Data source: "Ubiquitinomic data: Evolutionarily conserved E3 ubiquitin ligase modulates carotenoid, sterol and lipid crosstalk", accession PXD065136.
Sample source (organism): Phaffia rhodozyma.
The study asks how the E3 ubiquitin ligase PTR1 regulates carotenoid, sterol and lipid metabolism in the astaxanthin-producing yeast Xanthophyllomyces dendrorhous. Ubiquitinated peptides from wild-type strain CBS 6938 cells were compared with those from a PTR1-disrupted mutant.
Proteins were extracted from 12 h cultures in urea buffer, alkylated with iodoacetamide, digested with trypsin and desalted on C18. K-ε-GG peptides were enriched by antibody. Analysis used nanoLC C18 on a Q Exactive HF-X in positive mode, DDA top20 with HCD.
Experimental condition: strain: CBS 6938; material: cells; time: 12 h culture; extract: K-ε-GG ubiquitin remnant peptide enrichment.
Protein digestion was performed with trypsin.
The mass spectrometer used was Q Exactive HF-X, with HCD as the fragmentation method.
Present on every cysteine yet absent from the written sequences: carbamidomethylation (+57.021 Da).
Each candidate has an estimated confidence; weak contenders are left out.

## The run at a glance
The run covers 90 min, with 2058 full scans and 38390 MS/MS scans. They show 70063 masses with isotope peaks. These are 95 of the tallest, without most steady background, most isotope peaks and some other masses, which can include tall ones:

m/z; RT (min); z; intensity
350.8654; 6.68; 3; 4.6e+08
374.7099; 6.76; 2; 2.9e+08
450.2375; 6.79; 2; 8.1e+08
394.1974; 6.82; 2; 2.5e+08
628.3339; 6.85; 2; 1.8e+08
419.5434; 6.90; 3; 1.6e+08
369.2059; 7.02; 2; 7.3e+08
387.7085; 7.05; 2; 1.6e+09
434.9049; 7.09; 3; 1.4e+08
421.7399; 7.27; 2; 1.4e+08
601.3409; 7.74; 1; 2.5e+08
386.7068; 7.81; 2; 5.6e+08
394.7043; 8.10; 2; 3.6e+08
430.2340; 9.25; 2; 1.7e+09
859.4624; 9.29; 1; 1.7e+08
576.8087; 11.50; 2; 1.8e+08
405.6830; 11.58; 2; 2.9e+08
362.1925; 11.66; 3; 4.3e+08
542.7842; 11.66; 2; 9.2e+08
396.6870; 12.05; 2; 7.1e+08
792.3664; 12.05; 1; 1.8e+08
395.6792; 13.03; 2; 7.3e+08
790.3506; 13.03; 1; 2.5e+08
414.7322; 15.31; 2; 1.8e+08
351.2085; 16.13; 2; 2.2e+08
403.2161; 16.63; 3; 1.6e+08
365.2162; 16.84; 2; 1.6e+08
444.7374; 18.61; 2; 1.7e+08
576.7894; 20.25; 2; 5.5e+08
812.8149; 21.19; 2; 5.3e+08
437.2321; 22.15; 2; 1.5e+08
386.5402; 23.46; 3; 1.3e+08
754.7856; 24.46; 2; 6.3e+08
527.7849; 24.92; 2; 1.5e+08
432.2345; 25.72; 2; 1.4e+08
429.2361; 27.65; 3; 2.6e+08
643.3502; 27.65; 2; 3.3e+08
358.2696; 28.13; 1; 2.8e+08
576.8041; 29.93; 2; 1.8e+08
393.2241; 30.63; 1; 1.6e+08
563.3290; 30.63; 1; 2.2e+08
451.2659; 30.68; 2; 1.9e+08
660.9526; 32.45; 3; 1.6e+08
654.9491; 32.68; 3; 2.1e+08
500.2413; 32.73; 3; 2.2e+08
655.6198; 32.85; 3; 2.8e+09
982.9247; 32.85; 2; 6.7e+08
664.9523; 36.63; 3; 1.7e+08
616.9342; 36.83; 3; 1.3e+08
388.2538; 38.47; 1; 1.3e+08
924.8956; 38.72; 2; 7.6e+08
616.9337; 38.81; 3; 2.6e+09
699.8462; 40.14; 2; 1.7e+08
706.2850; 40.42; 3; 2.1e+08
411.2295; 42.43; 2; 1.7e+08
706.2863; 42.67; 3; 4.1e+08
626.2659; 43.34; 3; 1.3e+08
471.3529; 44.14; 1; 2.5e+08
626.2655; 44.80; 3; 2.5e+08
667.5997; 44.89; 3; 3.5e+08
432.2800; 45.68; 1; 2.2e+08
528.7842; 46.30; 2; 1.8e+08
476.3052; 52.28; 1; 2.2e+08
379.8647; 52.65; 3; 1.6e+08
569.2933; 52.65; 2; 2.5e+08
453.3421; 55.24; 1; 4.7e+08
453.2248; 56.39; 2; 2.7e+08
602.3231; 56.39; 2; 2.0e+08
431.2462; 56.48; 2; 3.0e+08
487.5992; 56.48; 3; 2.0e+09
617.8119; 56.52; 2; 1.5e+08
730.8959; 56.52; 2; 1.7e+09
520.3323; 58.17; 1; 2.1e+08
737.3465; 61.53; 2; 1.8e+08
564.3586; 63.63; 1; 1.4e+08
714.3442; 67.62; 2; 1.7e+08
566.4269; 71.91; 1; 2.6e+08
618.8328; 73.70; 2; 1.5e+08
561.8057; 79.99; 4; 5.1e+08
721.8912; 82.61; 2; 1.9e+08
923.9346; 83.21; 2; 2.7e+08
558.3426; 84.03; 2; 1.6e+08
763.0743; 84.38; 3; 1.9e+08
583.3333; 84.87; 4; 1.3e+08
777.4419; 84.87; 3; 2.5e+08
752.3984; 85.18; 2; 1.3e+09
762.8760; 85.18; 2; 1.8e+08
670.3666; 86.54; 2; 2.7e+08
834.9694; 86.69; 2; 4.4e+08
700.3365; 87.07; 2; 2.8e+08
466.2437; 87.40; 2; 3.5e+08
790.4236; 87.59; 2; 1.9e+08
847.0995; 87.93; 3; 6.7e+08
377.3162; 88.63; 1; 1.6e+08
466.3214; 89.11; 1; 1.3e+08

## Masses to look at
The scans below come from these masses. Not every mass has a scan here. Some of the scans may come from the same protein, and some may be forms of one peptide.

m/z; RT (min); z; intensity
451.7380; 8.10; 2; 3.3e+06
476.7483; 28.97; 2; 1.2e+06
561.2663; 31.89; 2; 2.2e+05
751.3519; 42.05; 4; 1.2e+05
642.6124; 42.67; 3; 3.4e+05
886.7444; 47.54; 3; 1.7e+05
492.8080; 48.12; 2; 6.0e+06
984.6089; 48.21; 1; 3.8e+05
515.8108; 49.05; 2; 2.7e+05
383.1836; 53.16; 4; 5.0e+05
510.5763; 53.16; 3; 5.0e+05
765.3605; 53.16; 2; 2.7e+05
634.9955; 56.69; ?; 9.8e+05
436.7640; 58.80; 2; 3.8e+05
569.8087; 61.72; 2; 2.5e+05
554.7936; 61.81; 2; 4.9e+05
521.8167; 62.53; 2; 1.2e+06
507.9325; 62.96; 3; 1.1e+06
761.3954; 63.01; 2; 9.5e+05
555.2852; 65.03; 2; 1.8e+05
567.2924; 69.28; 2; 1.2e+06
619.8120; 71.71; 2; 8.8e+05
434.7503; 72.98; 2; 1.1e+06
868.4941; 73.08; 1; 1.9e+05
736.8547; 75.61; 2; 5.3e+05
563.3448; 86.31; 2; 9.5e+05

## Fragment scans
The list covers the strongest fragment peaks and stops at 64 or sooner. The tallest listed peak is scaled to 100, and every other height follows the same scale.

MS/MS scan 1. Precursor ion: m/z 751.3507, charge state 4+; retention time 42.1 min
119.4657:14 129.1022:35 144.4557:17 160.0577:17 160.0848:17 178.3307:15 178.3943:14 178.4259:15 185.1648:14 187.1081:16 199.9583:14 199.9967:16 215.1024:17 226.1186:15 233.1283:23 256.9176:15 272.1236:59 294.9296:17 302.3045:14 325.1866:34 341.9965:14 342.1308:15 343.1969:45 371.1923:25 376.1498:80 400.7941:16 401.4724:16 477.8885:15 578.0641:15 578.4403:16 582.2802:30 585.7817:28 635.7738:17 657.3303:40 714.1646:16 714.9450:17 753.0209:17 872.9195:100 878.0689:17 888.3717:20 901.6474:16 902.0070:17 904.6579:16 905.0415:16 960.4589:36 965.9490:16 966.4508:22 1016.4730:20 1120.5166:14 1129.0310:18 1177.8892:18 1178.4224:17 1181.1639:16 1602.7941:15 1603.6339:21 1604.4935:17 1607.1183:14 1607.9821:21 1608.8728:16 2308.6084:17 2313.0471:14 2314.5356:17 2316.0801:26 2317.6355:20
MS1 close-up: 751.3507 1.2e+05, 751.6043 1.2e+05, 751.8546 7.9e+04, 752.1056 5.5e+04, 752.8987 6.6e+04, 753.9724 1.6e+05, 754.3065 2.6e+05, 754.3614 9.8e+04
Match: VDGVPYDPQTGEPTSQNEKPEEKSK(+114.04)E (possible); VDGVPYDPQTGEPTSQNEKPEEK(+114.04)SKE (unlikely)
Protein: Phox/Bem1p (A0A0F7SRK4, Phaffia rhodozyma)
Matched peaks (top candidate): a2 (187.1081), b2 (215.1024), b3 (272.1236), a4 (343.1969), b4 (371.1923), internal-PYD (376.1498), y14³⁺ (582.2802), y19³⁺ (753.0209), y14²⁺ (872.9195), y22³⁺ (878.0689), y7 (960.4589), y16²⁺ (965.9490), y16²⁺ 13C (966.4508), y17²⁺ (1016.4730), y19-NH3²⁺ (1120.5166), y19²⁺ (1129.0310)

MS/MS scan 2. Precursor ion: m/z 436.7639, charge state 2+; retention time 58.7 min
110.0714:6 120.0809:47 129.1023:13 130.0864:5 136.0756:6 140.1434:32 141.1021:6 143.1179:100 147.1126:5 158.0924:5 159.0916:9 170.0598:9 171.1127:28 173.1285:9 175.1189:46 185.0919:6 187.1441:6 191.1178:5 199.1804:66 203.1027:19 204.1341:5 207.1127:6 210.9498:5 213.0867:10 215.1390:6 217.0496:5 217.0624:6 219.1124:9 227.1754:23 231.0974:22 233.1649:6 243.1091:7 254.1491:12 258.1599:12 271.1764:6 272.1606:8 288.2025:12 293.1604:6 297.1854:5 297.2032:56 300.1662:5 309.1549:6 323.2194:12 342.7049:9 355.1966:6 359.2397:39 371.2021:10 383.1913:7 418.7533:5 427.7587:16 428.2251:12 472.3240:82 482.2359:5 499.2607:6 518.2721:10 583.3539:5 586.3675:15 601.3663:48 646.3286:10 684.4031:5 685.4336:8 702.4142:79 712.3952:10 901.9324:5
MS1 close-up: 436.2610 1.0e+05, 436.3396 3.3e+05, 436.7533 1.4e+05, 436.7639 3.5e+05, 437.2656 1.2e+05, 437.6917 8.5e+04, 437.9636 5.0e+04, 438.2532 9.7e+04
Match: GLTELAIR (confident)
Protein: Uncharacterized protein (A0A0F7SU17, Phaffia rhodozyma)
Matched peaks: a2 (143.1179), y1-NH3 (158.0924), b2 (171.1127), y1 (175.1189), internal-LT-CO (187.1441), internal-TE-CO (203.1027), internal-TE-H2O (213.0867), internal-LT (215.1390), internal-TE (231.0974), b3-H2O (254.1491), y2-NH3 (271.1764), b3 (272.1606), y2 (288.2025), y6-H2O²⁺ (342.7049), y3 (359.2397), b4-H2O (383.1913), parent-H2O²⁺ (427.7587), y4 (472.3240), y5-H2O (583.3539), y5 (601.3663), y6-H2O (684.4031), y6 (702.4142)

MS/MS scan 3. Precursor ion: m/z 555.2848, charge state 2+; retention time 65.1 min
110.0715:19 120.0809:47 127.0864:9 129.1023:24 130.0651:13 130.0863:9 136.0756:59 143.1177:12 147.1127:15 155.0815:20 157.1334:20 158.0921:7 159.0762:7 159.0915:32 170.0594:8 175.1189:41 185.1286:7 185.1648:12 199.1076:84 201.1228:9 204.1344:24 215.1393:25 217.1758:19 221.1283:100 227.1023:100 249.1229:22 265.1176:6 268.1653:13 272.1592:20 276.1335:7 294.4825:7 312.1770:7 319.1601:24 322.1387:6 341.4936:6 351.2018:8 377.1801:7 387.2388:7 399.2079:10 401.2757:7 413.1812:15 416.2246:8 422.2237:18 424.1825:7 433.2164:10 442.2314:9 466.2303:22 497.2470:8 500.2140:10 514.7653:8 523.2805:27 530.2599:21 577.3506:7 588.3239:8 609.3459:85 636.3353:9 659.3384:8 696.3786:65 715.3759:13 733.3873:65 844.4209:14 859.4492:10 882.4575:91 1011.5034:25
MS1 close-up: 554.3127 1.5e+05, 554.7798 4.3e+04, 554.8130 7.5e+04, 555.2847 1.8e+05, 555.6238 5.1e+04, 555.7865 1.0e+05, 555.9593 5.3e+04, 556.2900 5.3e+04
Match: TFQPGLFN(+0.98)GK (confident)
Protein: 2,4-dienoyl-CoA reductase [(3E)-enoyl-CoA-producing] (A0A0F7SPB3, Phaffia rhodozyma)
Matched peaks: Imm-F (120.0809), y1-H2O (129.1023), y1-NH3 (130.0863), y1 (147.1127), y2 (204.1344), a2 (221.1283), b2 (249.1229), internal-PGL (268.1653), y3 (319.1601), b3 (377.1801), y4 (466.2303), internal-PGLFN(+0.98) (530.2599), y6 (636.3353), y7 (733.3873), y8-NH3 (844.4209)

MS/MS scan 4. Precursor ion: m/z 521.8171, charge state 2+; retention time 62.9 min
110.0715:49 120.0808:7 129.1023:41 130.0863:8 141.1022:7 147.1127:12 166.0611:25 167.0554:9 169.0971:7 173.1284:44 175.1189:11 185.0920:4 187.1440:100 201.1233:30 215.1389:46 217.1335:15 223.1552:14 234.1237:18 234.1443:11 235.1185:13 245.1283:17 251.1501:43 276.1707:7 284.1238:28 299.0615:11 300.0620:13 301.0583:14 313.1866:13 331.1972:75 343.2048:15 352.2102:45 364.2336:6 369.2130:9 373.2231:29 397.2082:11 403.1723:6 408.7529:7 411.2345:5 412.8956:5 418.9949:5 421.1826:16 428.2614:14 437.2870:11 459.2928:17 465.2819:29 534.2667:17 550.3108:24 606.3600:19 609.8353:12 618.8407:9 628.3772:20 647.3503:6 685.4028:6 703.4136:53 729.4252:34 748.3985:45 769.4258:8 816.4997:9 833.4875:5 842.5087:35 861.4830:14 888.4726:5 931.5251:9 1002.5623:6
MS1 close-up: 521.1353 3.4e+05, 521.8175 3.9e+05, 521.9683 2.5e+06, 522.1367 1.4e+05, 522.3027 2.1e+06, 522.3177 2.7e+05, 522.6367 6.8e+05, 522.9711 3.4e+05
Match: TVITSLPGVR (confident)
Protein: cysteine synthase (A0A0F7SI82, Phaffia rhodozyma)
Matched peaks: a2 (173.1284), y1 (175.1189), b2 (201.1233), y4-NH3 (411.2345), y4 (428.2614), y6 (628.3772), y7 (729.4252), y8 (842.5087)
Probably mixed in: TLIHPADLPFKPSK (3+, m/z 521.97): y1 (147.1127), b2 (215.1389), y2 (234.1443), y3 (331.1972), y4 (459.2928), b4 (465.2819), y5 (606.3600), y6 (703.4136), b7 (748.3985), y7 (816.4997), b8 (861.4830), y8 (931.5251), y9 (1002.5623)

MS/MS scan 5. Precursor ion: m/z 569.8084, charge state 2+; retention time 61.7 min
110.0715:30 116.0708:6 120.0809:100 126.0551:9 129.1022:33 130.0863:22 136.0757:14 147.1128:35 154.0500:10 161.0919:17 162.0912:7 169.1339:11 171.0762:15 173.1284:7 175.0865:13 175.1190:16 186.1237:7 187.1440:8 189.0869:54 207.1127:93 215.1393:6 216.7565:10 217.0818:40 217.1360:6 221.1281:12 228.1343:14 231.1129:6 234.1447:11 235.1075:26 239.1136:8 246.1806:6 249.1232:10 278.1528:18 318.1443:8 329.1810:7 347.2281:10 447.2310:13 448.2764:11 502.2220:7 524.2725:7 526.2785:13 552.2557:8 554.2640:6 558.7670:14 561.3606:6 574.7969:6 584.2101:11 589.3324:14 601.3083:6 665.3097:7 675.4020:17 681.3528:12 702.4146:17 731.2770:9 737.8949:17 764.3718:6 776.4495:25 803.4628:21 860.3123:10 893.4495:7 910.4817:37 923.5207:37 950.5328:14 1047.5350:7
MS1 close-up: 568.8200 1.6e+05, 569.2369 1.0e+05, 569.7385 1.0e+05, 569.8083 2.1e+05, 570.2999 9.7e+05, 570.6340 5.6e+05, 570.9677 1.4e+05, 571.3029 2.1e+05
Match: TSFTLNTNLK (confident)
Protein: Ribonuclease inhibitor type leucine-rich repeat proteins (A0A0F7STC3, Phaffia rhodozyma)
Matched peaks: Imm-F (120.0809), y1-H2O (129.1022), y1-NH3 (130.0863), y1 (147.1128), a2 (161.0919), b2-H2O (171.0762), b2 (189.0869), b3-H2O (318.1443), internal-TLN (329.1810), y5 (589.3324), y6 (702.4146), y7 (803.4628), y8 (950.5328)

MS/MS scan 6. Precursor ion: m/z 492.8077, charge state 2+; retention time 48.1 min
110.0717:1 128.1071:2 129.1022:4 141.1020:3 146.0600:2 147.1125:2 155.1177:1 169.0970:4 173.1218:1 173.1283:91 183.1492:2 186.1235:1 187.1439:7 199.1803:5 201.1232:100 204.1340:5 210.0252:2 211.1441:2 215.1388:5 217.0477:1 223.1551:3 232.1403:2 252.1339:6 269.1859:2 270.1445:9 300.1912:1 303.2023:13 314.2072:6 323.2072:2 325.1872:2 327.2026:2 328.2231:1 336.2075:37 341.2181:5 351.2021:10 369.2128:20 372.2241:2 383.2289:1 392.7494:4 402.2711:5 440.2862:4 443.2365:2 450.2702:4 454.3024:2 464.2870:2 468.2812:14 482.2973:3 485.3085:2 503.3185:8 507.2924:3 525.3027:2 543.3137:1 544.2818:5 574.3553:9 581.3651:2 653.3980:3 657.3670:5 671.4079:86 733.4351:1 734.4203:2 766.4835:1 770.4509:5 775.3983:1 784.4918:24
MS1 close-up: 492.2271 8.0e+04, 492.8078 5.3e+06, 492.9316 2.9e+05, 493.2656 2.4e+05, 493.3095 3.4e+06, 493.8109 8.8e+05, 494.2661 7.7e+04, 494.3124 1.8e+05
Match: TVIPATVVGK (confident)
Protein: Cndp dipeptidase (A0A0F7SSB9, Phaffia rhodozyma)
Matched peaks: y1-H2O (129.1022), internal-PA-CO (141.1020), y1 (147.1125), internal-PA (169.0970), a2 (173.1283), internal-IP-CO (183.1492), y2-H2O (186.1235), b2 (201.1232), y2 (204.1340), internal-IP (211.1441), internal-PAT-H2O (252.1339), internal-PAT (270.1445), internal-TVV (300.1912), y3 (303.2023), b3 (314.2072), y7-H2O²⁺ (327.2026), y7²⁺ (336.2075), internal-PATV (369.2128), internal-IPAT (383.2289), y8²⁺ (392.7494), y4 (402.2711), a5 (454.3024), b5-H2O (464.2870), internal-PATVV (468.2812), b5 (482.2973), y5-H2O (485.3085), y5 (503.3185), internal-PATVVG (525.3027), y6 (574.3553), y7-H2O (653.3980), y7 (671.4079), y8-H2O (766.4835), y8 (784.4918)
Probably mixed in: TLLLTGNPR (2+, m/z 492.80): b2 (215.1388), b3 (328.2231), y4 (443.2365), y5 (544.2818), y6 (657.3670), y7 (770.4509)

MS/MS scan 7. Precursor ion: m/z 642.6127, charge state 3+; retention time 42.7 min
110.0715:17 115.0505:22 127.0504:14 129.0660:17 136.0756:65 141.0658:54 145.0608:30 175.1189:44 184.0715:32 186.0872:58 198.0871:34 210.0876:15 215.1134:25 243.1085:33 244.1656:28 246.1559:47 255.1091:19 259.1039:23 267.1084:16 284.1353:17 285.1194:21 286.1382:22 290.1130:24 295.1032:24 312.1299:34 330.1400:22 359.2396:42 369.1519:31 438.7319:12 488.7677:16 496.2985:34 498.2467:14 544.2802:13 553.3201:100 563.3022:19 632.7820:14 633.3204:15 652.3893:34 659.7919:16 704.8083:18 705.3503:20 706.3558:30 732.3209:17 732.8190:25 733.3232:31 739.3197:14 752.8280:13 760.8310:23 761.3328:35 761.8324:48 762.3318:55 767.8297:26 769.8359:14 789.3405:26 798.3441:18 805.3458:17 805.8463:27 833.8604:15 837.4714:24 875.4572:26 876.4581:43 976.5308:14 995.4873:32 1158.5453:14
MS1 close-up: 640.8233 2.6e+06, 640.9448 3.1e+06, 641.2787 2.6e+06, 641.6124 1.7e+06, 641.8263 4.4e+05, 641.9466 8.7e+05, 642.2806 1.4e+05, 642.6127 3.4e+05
Match: no reliable match

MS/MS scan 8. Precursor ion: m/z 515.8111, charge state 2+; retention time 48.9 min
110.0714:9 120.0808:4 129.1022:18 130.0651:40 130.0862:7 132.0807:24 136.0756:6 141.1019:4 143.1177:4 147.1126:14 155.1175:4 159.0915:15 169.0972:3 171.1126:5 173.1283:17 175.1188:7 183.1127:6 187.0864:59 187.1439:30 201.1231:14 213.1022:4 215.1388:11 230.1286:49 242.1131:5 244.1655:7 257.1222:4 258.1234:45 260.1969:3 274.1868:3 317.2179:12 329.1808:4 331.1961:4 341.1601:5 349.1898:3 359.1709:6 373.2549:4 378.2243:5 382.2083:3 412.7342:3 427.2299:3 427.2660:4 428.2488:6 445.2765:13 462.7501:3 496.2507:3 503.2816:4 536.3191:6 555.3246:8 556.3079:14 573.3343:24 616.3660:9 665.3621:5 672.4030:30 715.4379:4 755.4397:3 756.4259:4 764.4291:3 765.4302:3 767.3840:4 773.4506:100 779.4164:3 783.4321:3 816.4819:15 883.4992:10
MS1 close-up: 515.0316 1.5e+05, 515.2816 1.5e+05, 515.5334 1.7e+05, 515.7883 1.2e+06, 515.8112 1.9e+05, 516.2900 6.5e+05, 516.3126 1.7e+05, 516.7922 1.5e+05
Match: unidentified
Part of the spectrum fits: AWTVQQGIK (2+, m/z 515.79): y1 (147.1126), b2 (258.1234), y2 (260.1969), y3 (317.2179), b3 (359.1709), y4 (445.2765), y5 (573.3343), y6 (672.4030), y7 (773.4506)

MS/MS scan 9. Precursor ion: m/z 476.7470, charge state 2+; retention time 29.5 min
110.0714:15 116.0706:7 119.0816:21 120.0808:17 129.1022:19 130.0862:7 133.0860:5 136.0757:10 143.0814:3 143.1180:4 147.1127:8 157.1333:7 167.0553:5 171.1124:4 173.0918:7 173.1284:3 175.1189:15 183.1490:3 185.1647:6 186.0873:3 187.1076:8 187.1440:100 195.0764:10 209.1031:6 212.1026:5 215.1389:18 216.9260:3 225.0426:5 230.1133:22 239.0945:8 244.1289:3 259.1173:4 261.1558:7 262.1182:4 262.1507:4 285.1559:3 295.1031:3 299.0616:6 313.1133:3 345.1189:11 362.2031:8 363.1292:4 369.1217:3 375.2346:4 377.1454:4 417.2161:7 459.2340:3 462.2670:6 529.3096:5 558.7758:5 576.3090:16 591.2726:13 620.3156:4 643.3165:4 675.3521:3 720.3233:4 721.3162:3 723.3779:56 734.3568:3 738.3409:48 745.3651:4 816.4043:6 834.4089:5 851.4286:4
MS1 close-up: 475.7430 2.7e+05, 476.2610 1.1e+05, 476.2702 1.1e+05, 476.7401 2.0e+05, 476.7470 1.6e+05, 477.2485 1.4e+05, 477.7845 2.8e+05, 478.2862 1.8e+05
Match: TQFNSLSR (confident)
Protein: RhoGEF GTPase (A0A0F7SJD3, Phaffia rhodozyma)
Matched peaks: Imm-F (120.0808), y1 (175.1189), b2-H2O (212.1026), b2 (230.1133), y2 (262.1507), y3 (375.2346), y7-H2O²⁺ (417.2161), y4 (462.2670), y5 (576.3090), y6 (723.3779), y7-NH3 (834.4089), y7 (851.4286)

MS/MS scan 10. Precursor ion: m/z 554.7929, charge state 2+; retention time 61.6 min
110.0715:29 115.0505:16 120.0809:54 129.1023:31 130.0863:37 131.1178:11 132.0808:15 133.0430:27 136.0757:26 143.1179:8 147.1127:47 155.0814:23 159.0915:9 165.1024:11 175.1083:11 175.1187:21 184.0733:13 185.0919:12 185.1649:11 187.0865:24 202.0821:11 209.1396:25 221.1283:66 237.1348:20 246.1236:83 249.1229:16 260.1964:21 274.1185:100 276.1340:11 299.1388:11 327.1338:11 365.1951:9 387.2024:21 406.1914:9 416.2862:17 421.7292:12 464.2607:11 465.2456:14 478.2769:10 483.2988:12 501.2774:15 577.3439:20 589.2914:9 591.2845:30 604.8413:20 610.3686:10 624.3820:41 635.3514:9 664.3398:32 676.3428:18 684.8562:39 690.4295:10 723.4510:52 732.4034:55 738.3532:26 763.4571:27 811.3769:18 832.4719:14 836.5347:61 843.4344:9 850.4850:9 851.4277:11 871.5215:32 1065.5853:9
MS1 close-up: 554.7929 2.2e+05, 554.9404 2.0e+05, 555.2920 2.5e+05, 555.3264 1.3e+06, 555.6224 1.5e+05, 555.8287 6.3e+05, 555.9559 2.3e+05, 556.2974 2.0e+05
Relative to scan 3, the neutral mass is about 0.98 Da lighter. Recurring here: that scan's b2 and y1. Shifted by that mass: that scan's y4 to 465.2456, y6 to 635.3514, y7 to 732.4034.
Match: TFQPGLFNGK (confident)
Protein: 2,4-dienoyl-CoA reductase [(3E)-enoyl-CoA-producing] (A0A0F7SPB3, Phaffia rhodozyma)
Matched peaks: Imm-F (120.0809), y1-H2O (129.1023), y1-NH3 (130.0863), y1 (147.1127), a2 (221.1283), b2 (249.1229), y4 (465.2456), y6 (635.3514), y7 (732.4034), y8-NH3 (843.4344)
Probably mixed in: SWLVAHGVIK (2+, m/z 555.33): y2 (260.1964), b2 (274.1185), b3 (387.2024), y4 (416.2862), y6 (624.3820), y7 (723.4510), y8 (836.5347)

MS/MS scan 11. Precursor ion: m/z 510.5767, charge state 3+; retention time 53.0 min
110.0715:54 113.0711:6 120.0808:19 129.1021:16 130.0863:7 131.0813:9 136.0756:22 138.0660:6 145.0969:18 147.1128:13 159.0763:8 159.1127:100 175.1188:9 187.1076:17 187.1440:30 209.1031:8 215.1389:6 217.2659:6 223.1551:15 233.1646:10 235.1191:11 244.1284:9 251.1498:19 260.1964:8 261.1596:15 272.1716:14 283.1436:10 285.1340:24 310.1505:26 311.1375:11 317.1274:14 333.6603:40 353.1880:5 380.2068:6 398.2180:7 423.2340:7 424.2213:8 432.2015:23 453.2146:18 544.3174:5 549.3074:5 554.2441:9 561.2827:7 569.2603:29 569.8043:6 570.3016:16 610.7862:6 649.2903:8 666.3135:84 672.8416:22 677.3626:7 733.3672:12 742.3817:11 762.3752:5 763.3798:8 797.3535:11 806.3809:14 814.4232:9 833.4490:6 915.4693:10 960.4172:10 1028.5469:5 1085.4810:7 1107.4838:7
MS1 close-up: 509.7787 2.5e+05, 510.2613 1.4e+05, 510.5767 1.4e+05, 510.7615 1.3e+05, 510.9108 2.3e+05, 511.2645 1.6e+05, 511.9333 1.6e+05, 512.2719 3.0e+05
Match: TAHLFYMPHCPR (confident)
Protein: Uncharacterized conserved protein (A0A0F7SQJ1, Phaffia rhodozyma)
Matched peaks: Imm-H (110.0715), Imm-F (120.0808), Imm-Y (136.0756), a2 (145.0969), y1 (175.1188), internal-AH (209.1031), internal-HL-CO (223.1551), internal-LF-CO (233.1646), internal-PH (235.1191), internal-HL (251.1498), internal-LF (261.1596), y2 (272.1716), internal-FY-CO (283.1436), y4²⁺ (285.1340), b3 (310.1505), internal-FY (311.1375), y5²⁺ (333.6603), internal-HLF (398.2180), b4 (423.2340), internal-LFY (424.2213), y3 (432.2015), y10³⁺ (453.2146), y8²⁺ (554.2441), internal-HLFY (561.2827), y4 (569.2603), b5 (570.3016), y9²⁺ (610.7862), y5-NH3 (649.2903), y5 (666.3135), b6 (733.3672), y6 (797.3535), y7 (960.4172), y8 (1107.4838)
Probably mixed in: SVGMQLTHQSAMLK (3+, m/z 510.93): y1 (147.1128), b2 (187.1076), b3 (244.1284), y2 (260.1964), y5 (549.3074), y6 (677.3626), y7 (814.4232), y8 (915.4693)

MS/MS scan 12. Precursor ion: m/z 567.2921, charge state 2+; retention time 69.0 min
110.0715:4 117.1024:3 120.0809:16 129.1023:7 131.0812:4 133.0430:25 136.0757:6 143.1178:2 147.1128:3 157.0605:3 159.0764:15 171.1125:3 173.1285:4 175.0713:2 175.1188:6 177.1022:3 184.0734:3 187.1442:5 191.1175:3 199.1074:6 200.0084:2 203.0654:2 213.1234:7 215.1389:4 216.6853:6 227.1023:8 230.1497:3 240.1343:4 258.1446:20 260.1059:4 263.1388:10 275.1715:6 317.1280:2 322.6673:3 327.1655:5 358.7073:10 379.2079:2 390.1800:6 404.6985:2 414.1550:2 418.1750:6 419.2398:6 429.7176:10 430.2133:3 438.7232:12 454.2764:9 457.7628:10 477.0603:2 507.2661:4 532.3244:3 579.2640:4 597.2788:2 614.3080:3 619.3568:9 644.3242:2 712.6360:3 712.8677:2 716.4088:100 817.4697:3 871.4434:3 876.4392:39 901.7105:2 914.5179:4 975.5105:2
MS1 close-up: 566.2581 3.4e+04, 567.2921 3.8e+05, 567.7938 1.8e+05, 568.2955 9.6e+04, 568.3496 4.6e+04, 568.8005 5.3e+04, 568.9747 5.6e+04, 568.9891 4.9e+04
Match: TGVCPSLRPF (confident)
Protein: aminodeoxychorismate synthase (A0A0F7SSB3, Phaffia rhodozyma)
Matched peaks: Imm-F (120.0809), a2 (131.0812), Imm-C(cam) (133.0430), b2 (159.0764), a3 (230.1497), b3-H2O (240.1343), b3 (258.1446), internal-VC (260.1059), y2 (263.1388), internal-GVC (317.1280), y6²⁺ (358.7073), a4 (390.1800), b4 (418.1750), y3 (419.2398), y7-H2O²⁺ (429.7176), y7-NH3²⁺ (430.2133), y7²⁺ (438.7232), internal-PSLR (454.2764), y4 (532.3244), y5 (619.3568), y6 (716.4088), b8 (871.4434), y7 (876.4392), y8 (975.5105)

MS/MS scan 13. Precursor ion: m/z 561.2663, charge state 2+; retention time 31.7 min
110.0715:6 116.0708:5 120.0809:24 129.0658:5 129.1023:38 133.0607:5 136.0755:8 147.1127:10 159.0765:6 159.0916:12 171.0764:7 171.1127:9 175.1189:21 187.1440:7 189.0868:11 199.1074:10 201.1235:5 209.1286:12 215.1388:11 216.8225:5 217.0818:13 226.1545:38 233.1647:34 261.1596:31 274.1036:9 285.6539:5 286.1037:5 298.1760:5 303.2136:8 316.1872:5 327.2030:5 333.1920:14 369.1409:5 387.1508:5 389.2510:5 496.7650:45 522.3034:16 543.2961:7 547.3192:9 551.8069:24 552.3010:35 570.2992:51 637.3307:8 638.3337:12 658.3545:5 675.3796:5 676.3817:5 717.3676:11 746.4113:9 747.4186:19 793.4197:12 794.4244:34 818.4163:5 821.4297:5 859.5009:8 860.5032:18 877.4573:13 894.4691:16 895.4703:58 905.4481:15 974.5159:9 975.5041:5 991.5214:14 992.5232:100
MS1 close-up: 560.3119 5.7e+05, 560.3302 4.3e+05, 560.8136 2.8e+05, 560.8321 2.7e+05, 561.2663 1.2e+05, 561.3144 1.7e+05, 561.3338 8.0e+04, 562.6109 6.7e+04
Match: TDSTFPNPSR (probable)
Protein: Uncharacterized conserved protein (A0A0F7SQJ1, Phaffia rhodozyma)
Matched peaks: Imm-F (120.0809), y1 (175.1189), a2 (189.0868), b2 (217.0818), y5²⁺ (285.6539), b3-H2O (286.1037), b4-H2O (387.1508), y5 (570.2992), y6 (717.3676), y7 (818.4163), y8 (905.4481)
Probably mixed in: KPTGVDLYAR (2+, m/z 560.31): b2 (226.1545), b3 (327.2030), y4 (522.3034), y5 (637.3307), y7 (793.4197), y8 (894.4691), y9 (991.5214)

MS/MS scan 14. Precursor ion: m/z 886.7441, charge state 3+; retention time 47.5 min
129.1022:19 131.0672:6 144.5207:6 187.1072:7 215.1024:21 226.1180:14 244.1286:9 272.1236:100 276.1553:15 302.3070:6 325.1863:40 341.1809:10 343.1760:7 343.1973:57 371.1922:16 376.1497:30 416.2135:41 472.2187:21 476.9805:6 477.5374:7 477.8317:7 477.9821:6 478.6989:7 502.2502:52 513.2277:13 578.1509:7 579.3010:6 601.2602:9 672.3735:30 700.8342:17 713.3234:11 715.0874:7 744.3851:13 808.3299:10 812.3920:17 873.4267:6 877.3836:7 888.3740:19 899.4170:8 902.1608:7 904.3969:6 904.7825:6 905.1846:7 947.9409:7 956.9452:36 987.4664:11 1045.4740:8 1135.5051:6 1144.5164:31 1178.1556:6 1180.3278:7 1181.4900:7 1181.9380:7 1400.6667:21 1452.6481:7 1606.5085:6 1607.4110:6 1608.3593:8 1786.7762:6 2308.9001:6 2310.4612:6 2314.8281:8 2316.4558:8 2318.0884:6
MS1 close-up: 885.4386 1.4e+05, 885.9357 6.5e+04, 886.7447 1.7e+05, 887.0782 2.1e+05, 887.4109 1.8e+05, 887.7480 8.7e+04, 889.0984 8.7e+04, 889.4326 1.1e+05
Match: VDGVPYDPQTGEPTSQNEK(+114.04)PEEK (probable)
Protein: Phox/Bem1p (A0A0F7SRK4, Phaffia rhodozyma)
Matched peaks: y1-H2O (129.1022), a2 (187.1072), b2 (215.1024), internal-PQ (226.1180), a3 (244.1286), b3 (272.1236), y2 (276.1553), a4 (343.1973), b4 (371.1922), internal-PYD (376.1497), y4 (502.2502), internal-PQTGE (513.2277), internal-PYDPQ (601.2602), y11²⁺ (700.8342), y5 (744.3851), y6 (873.4267), y15-H2O²⁺ (899.4170), y16-H2O²⁺ (947.9409), y16²⁺ (956.9452), y7 (987.4664), y19-H2O²⁺ (1135.5051), y19²⁺ (1144.5164), y11 (1400.6667)

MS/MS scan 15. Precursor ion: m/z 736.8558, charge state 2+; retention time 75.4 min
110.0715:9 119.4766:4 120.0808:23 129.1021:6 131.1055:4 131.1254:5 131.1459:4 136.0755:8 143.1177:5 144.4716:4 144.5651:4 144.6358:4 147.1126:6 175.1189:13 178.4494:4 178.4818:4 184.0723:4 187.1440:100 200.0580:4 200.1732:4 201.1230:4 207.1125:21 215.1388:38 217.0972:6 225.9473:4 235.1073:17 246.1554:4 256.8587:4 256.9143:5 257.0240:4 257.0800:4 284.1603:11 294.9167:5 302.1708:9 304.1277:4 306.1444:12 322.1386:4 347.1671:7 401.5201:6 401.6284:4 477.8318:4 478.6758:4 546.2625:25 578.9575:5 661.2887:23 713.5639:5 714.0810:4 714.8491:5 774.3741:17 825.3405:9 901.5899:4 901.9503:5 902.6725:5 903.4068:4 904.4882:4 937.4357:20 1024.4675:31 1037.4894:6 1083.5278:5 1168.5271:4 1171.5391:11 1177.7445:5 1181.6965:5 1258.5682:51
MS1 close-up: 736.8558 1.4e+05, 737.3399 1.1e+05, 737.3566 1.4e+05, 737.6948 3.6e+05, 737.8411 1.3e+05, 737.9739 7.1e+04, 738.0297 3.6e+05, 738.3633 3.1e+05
Match: TISFSYIDAQGDR (confident)
Protein: Phox/Bem1p (A0A0F7SRK4, Phaffia rhodozyma)
Matched peaks: Imm-F (120.0808), Imm-Y (136.0755), y1 (175.1189), a2 (187.1440), internal-IS (201.1230), b2 (215.1388), b3-H2O (284.1603), b3 (302.1708), internal-SFS-H2O (304.1277), internal-SFS (322.1386), y3 (347.1671), y5 (546.2625), y6 (661.2887), y7 (774.3741), y8 (937.4357), y9 (1024.4675), y10 (1171.5391), y11 (1258.5682)
Probably mixed in: SFAMVLCATSSDGK (2+, m/z 737.34): y1 (147.1126), b2 (235.1073), b3 (306.1444), y8 (825.3405), y10 (1037.4894), y11 (1168.5271)

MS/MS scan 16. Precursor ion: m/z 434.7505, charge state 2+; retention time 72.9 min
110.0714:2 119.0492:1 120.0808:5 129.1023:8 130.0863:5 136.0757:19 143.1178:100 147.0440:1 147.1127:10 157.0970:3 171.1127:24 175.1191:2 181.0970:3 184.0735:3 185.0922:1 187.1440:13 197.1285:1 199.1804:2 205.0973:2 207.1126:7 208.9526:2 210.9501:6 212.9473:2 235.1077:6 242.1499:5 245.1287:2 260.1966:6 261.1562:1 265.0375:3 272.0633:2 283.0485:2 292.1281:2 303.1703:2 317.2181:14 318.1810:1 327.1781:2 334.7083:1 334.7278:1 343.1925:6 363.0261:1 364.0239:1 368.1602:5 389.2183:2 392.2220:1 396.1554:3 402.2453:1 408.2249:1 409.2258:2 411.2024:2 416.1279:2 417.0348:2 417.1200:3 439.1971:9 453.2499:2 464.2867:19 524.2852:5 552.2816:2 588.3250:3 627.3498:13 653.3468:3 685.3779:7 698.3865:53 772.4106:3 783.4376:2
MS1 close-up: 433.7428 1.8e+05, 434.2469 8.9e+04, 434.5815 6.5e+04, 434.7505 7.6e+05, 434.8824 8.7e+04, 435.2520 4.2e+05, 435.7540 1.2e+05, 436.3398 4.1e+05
Match: GIAYFGLK (confident)
Protein: Cndp dipeptidase (A0A0F7SSB9, Phaffia rhodozyma)
Matched peaks: Imm-F (120.0808), y1-H2O (129.1023), y1-NH3 (130.0863), Imm-Y (136.0757), a2 (143.1178), y1 (147.1127), b2 (171.1127), internal-FG (205.0973), internal-AY-CO (207.1126), internal-AY (235.1077), b3 (242.1499), y2 (260.1966), y3 (317.2181), internal-FGL (318.1810), internal-YFG (368.1602), internal-AYFG (439.1971), y4 (464.2867), a5 (524.2852), b5 (552.2816), y5 (627.3498), y6 (698.3865)

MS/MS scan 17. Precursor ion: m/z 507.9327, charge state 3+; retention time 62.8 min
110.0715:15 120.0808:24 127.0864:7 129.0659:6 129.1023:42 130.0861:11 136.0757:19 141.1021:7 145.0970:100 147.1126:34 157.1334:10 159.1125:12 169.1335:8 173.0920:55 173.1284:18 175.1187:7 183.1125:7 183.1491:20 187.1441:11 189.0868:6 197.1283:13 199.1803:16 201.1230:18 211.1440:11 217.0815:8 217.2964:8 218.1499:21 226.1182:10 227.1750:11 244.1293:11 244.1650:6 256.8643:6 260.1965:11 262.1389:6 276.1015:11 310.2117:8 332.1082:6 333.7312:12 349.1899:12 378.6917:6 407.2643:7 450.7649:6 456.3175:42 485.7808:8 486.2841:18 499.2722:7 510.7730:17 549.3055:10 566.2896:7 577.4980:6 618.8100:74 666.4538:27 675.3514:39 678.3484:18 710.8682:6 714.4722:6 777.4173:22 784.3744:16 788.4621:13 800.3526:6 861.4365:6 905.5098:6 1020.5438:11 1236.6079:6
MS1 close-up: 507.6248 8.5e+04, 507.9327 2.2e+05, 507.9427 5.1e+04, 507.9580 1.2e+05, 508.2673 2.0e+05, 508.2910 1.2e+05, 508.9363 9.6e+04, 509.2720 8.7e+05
Match: TAISEDKVESLMAK (confident)
Protein: Cndp dipeptidase (A0A0F7SSB9, Phaffia rhodozyma)
Matched peaks: y1-H2O (129.1023), y1-NH3 (130.0861), a2 (145.0970), y1 (147.1126), b2 (173.0920), internal-SE-CO (189.0868), y2-NH3 (201.1230), internal-SE (217.0815), y2 (218.1499), internal-DK (244.1293), internal-SED (332.1082), y3 (349.1899), y9²⁺ (510.7730), y5 (549.3055), y10-H2O²⁺ (566.2896), y11²⁺ (618.8100), y12²⁺ (675.3514), y6 (678.3484), y13²⁺ (710.8682), y7 (777.4173), y8 (905.5098), y9 (1020.5438), y11 (1236.6079)

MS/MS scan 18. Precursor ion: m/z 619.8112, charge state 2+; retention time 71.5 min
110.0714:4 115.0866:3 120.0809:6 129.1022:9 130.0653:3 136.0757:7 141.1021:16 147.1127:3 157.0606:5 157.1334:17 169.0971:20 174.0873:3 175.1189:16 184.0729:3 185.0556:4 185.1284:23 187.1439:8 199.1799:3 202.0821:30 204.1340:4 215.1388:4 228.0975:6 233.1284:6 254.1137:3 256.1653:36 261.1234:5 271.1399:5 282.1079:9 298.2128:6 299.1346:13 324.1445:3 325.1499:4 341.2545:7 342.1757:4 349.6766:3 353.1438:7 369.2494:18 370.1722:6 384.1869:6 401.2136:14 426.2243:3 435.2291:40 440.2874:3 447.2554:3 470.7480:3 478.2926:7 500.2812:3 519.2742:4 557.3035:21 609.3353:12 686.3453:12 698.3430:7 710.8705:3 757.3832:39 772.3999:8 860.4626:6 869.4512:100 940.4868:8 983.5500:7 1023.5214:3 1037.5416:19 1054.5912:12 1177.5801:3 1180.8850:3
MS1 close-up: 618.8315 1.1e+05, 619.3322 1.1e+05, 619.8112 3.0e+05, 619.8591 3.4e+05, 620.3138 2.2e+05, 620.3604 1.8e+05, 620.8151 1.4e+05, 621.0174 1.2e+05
Match: SNPAPYSSFLR (confident)
Protein: aminodeoxychorismate synthase (A0A0F7SSB3, Phaffia rhodozyma)
Matched peaks: Imm-F (120.0809), Imm-Y (136.0757), internal-PA-CO (141.1021), internal-PA (169.0971), a2 (174.0873), y1 (175.1189), b2-H2O (184.0729), b2-NH3 (185.0556), b2 (202.0821), internal-PY-CO (233.1284), internal-PY (261.1234), a3 (271.1399), b3-NH3 (282.1079), b3 (299.1346), a4 (342.1757), b4-NH3 (353.1438), b4 (370.1722), y7-H2O²⁺ (426.2243), y7²⁺ (435.2291), y8²⁺ (470.7480), y9²⁺ (519.2742), y5 (609.3353), y6 (772.3999), y7 (869.4512), y8 (940.4868), y9 (1037.5416)
Probably mixed in: AIALIAEGVPER (2+, m/z 619.86): b2 (185.1284), b3 (256.1653), b4 (369.2494), y3 (401.2136), y4 (500.2812), y5 (557.3035), y6 (686.3453), y7 (757.3832), y9 (983.5500), y10 (1054.5912)

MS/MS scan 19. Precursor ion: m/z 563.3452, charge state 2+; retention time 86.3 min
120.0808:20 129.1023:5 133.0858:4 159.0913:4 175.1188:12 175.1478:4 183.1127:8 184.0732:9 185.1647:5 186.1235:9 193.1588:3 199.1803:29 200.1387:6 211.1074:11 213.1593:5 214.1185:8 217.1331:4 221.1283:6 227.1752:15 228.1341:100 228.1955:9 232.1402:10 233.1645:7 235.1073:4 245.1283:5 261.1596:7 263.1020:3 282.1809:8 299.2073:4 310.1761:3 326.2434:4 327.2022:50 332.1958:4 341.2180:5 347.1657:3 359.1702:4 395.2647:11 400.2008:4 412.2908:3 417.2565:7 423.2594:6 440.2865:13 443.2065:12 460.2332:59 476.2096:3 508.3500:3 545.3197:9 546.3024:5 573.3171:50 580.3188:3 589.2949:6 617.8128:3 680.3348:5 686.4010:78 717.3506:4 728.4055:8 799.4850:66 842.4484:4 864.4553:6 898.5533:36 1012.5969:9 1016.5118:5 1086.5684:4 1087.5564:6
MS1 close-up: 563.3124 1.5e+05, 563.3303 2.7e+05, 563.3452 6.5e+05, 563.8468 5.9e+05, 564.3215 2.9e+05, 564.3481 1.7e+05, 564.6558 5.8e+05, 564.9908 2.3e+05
Match: INVLLLPMGR (confident)
Protein: Cndp dipeptidase (A0A0F7SSB9, Phaffia rhodozyma)
Matched peaks: y1 (175.1188), internal-VL-CO (185.1647), internal-NV-CO (186.1235), internal-LL-CO (199.1803), a2 (200.1387), b2-NH3 (211.1074), internal-VL (213.1593), internal-NV (214.1185), internal-LL (227.1752), b2 (228.1341), y2 (232.1402), a3 (299.2073), b3-NH3 (310.1761), internal-VLL (326.2434), b3 (327.2022), a4 (412.2908), b4-NH3 (423.2594), b4 (440.2865), y4-NH3 (443.2065), y4 (460.2332), y5 (573.3171), y6 (686.4010), y7 (799.4850), y8 (898.5533), y9 (1012.5969)

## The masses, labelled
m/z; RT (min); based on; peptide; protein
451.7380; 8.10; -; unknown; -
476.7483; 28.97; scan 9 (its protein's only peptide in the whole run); TQFNSLSR; RhoGEF GTPase (A0A0F7SJD3) (rests on one peptide)
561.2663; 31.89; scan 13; TDSTFPNPSR; Uncharacterized conserved protein (A0A0F7SQJ1)
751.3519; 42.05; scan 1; VDGVPYDPQTGEPTSQNEKPEEKSK(+114.04)E (site uncertain); Phox/Bem1p (A0A0F7SRK4)
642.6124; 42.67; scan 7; unknown; -
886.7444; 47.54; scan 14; VDGVPYDPQTGEPTSQNEK(+114.04)PEEK; Phox/Bem1p (A0A0F7SRK4)
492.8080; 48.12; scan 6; TVIPATVVGK; Cndp dipeptidase (A0A0F7SSB9)
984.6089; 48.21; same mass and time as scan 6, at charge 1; TVIPATVVGK; Cndp dipeptidase (A0A0F7SSB9)
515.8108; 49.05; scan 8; unknown; -
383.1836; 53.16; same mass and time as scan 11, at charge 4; TAHLFYMPHCPR; Uncharacterized conserved protein (A0A0F7SQJ1)
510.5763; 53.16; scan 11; TAHLFYMPHCPR; Uncharacterized conserved protein (A0A0F7SQJ1)
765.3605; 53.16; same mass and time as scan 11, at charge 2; TAHLFYMPHCPR; Uncharacterized conserved protein (A0A0F7SQJ1)
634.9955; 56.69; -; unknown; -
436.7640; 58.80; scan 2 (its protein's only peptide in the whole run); GLTELAIR; Uncharacterized protein (A0A0F7SU17) (rests on one peptide)
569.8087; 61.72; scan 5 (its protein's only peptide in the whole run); TSFTLNTNLK; Ribonuclease inhibitor type leucine-rich repeat proteins (A0A0F7STC3) (rests on one peptide)
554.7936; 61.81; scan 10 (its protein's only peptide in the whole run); TFQPGLFNGK; 2,4-dienoyl-CoA reductase [(3E)-enoyl-CoA-producing] (A0A0F7SPB3) (rests on one peptide)
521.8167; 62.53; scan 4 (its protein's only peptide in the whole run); TVITSLPGVR; cysteine synthase (A0A0F7SI82) (rests on one peptide)
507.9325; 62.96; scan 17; TAISEDKVESLMAK; Cndp dipeptidase (A0A0F7SSB9)
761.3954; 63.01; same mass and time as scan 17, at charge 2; TAISEDKVESLMAK; Cndp dipeptidase (A0A0F7SSB9)
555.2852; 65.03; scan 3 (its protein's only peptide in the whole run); TFQPGLFN(+0.98)GK; 2,4-dienoyl-CoA reductase [(3E)-enoyl-CoA-producing] (A0A0F7SPB3) (rests on one peptide)
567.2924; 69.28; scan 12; TGVCPSLRPF; aminodeoxychorismate synthase (A0A0F7SSB3)
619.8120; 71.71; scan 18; SNPAPYSSFLR; aminodeoxychorismate synthase (A0A0F7SSB3)
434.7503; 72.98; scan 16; GIAYFGLK; Cndp dipeptidase (A0A0F7SSB9)
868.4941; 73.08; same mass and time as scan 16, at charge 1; GIAYFGLK; Cndp dipeptidase (A0A0F7SSB9)
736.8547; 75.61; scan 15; TISFSYIDAQGDR; Phox/Bem1p (A0A0F7SRK4)
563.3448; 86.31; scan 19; INVLLLPMGR; Cndp dipeptidase (A0A0F7SSB9)

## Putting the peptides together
- Scans 1, 14 and 15: 3 peptides of Phox/Bem1p (A0A0F7SRK4, Phaffia rhodozyma). These scans cover residues 53-65 and 428-453 of its 453 residues.
- Scans 6, 16, 17 and 19: 4 peptides of Cndp dipeptidase (A0A0F7SSB9, Phaffia rhodozyma). These scans cover residues 213-220, 296-309, 331-340 and 431-440 of its 476 residues.
- Scans 11 and 13: 2 peptides of Uncharacterized conserved protein (A0A0F7SQJ1, Phaffia rhodozyma). These scans cover residues 97-106 and 229-240 of its 342 residues.
- Scans 12 and 18: 2 peptides of aminodeoxychorismate synthase (A0A0F7SSB3, Phaffia rhodozyma). These scans cover residues 536-545 and 620-630 of its 850 residues.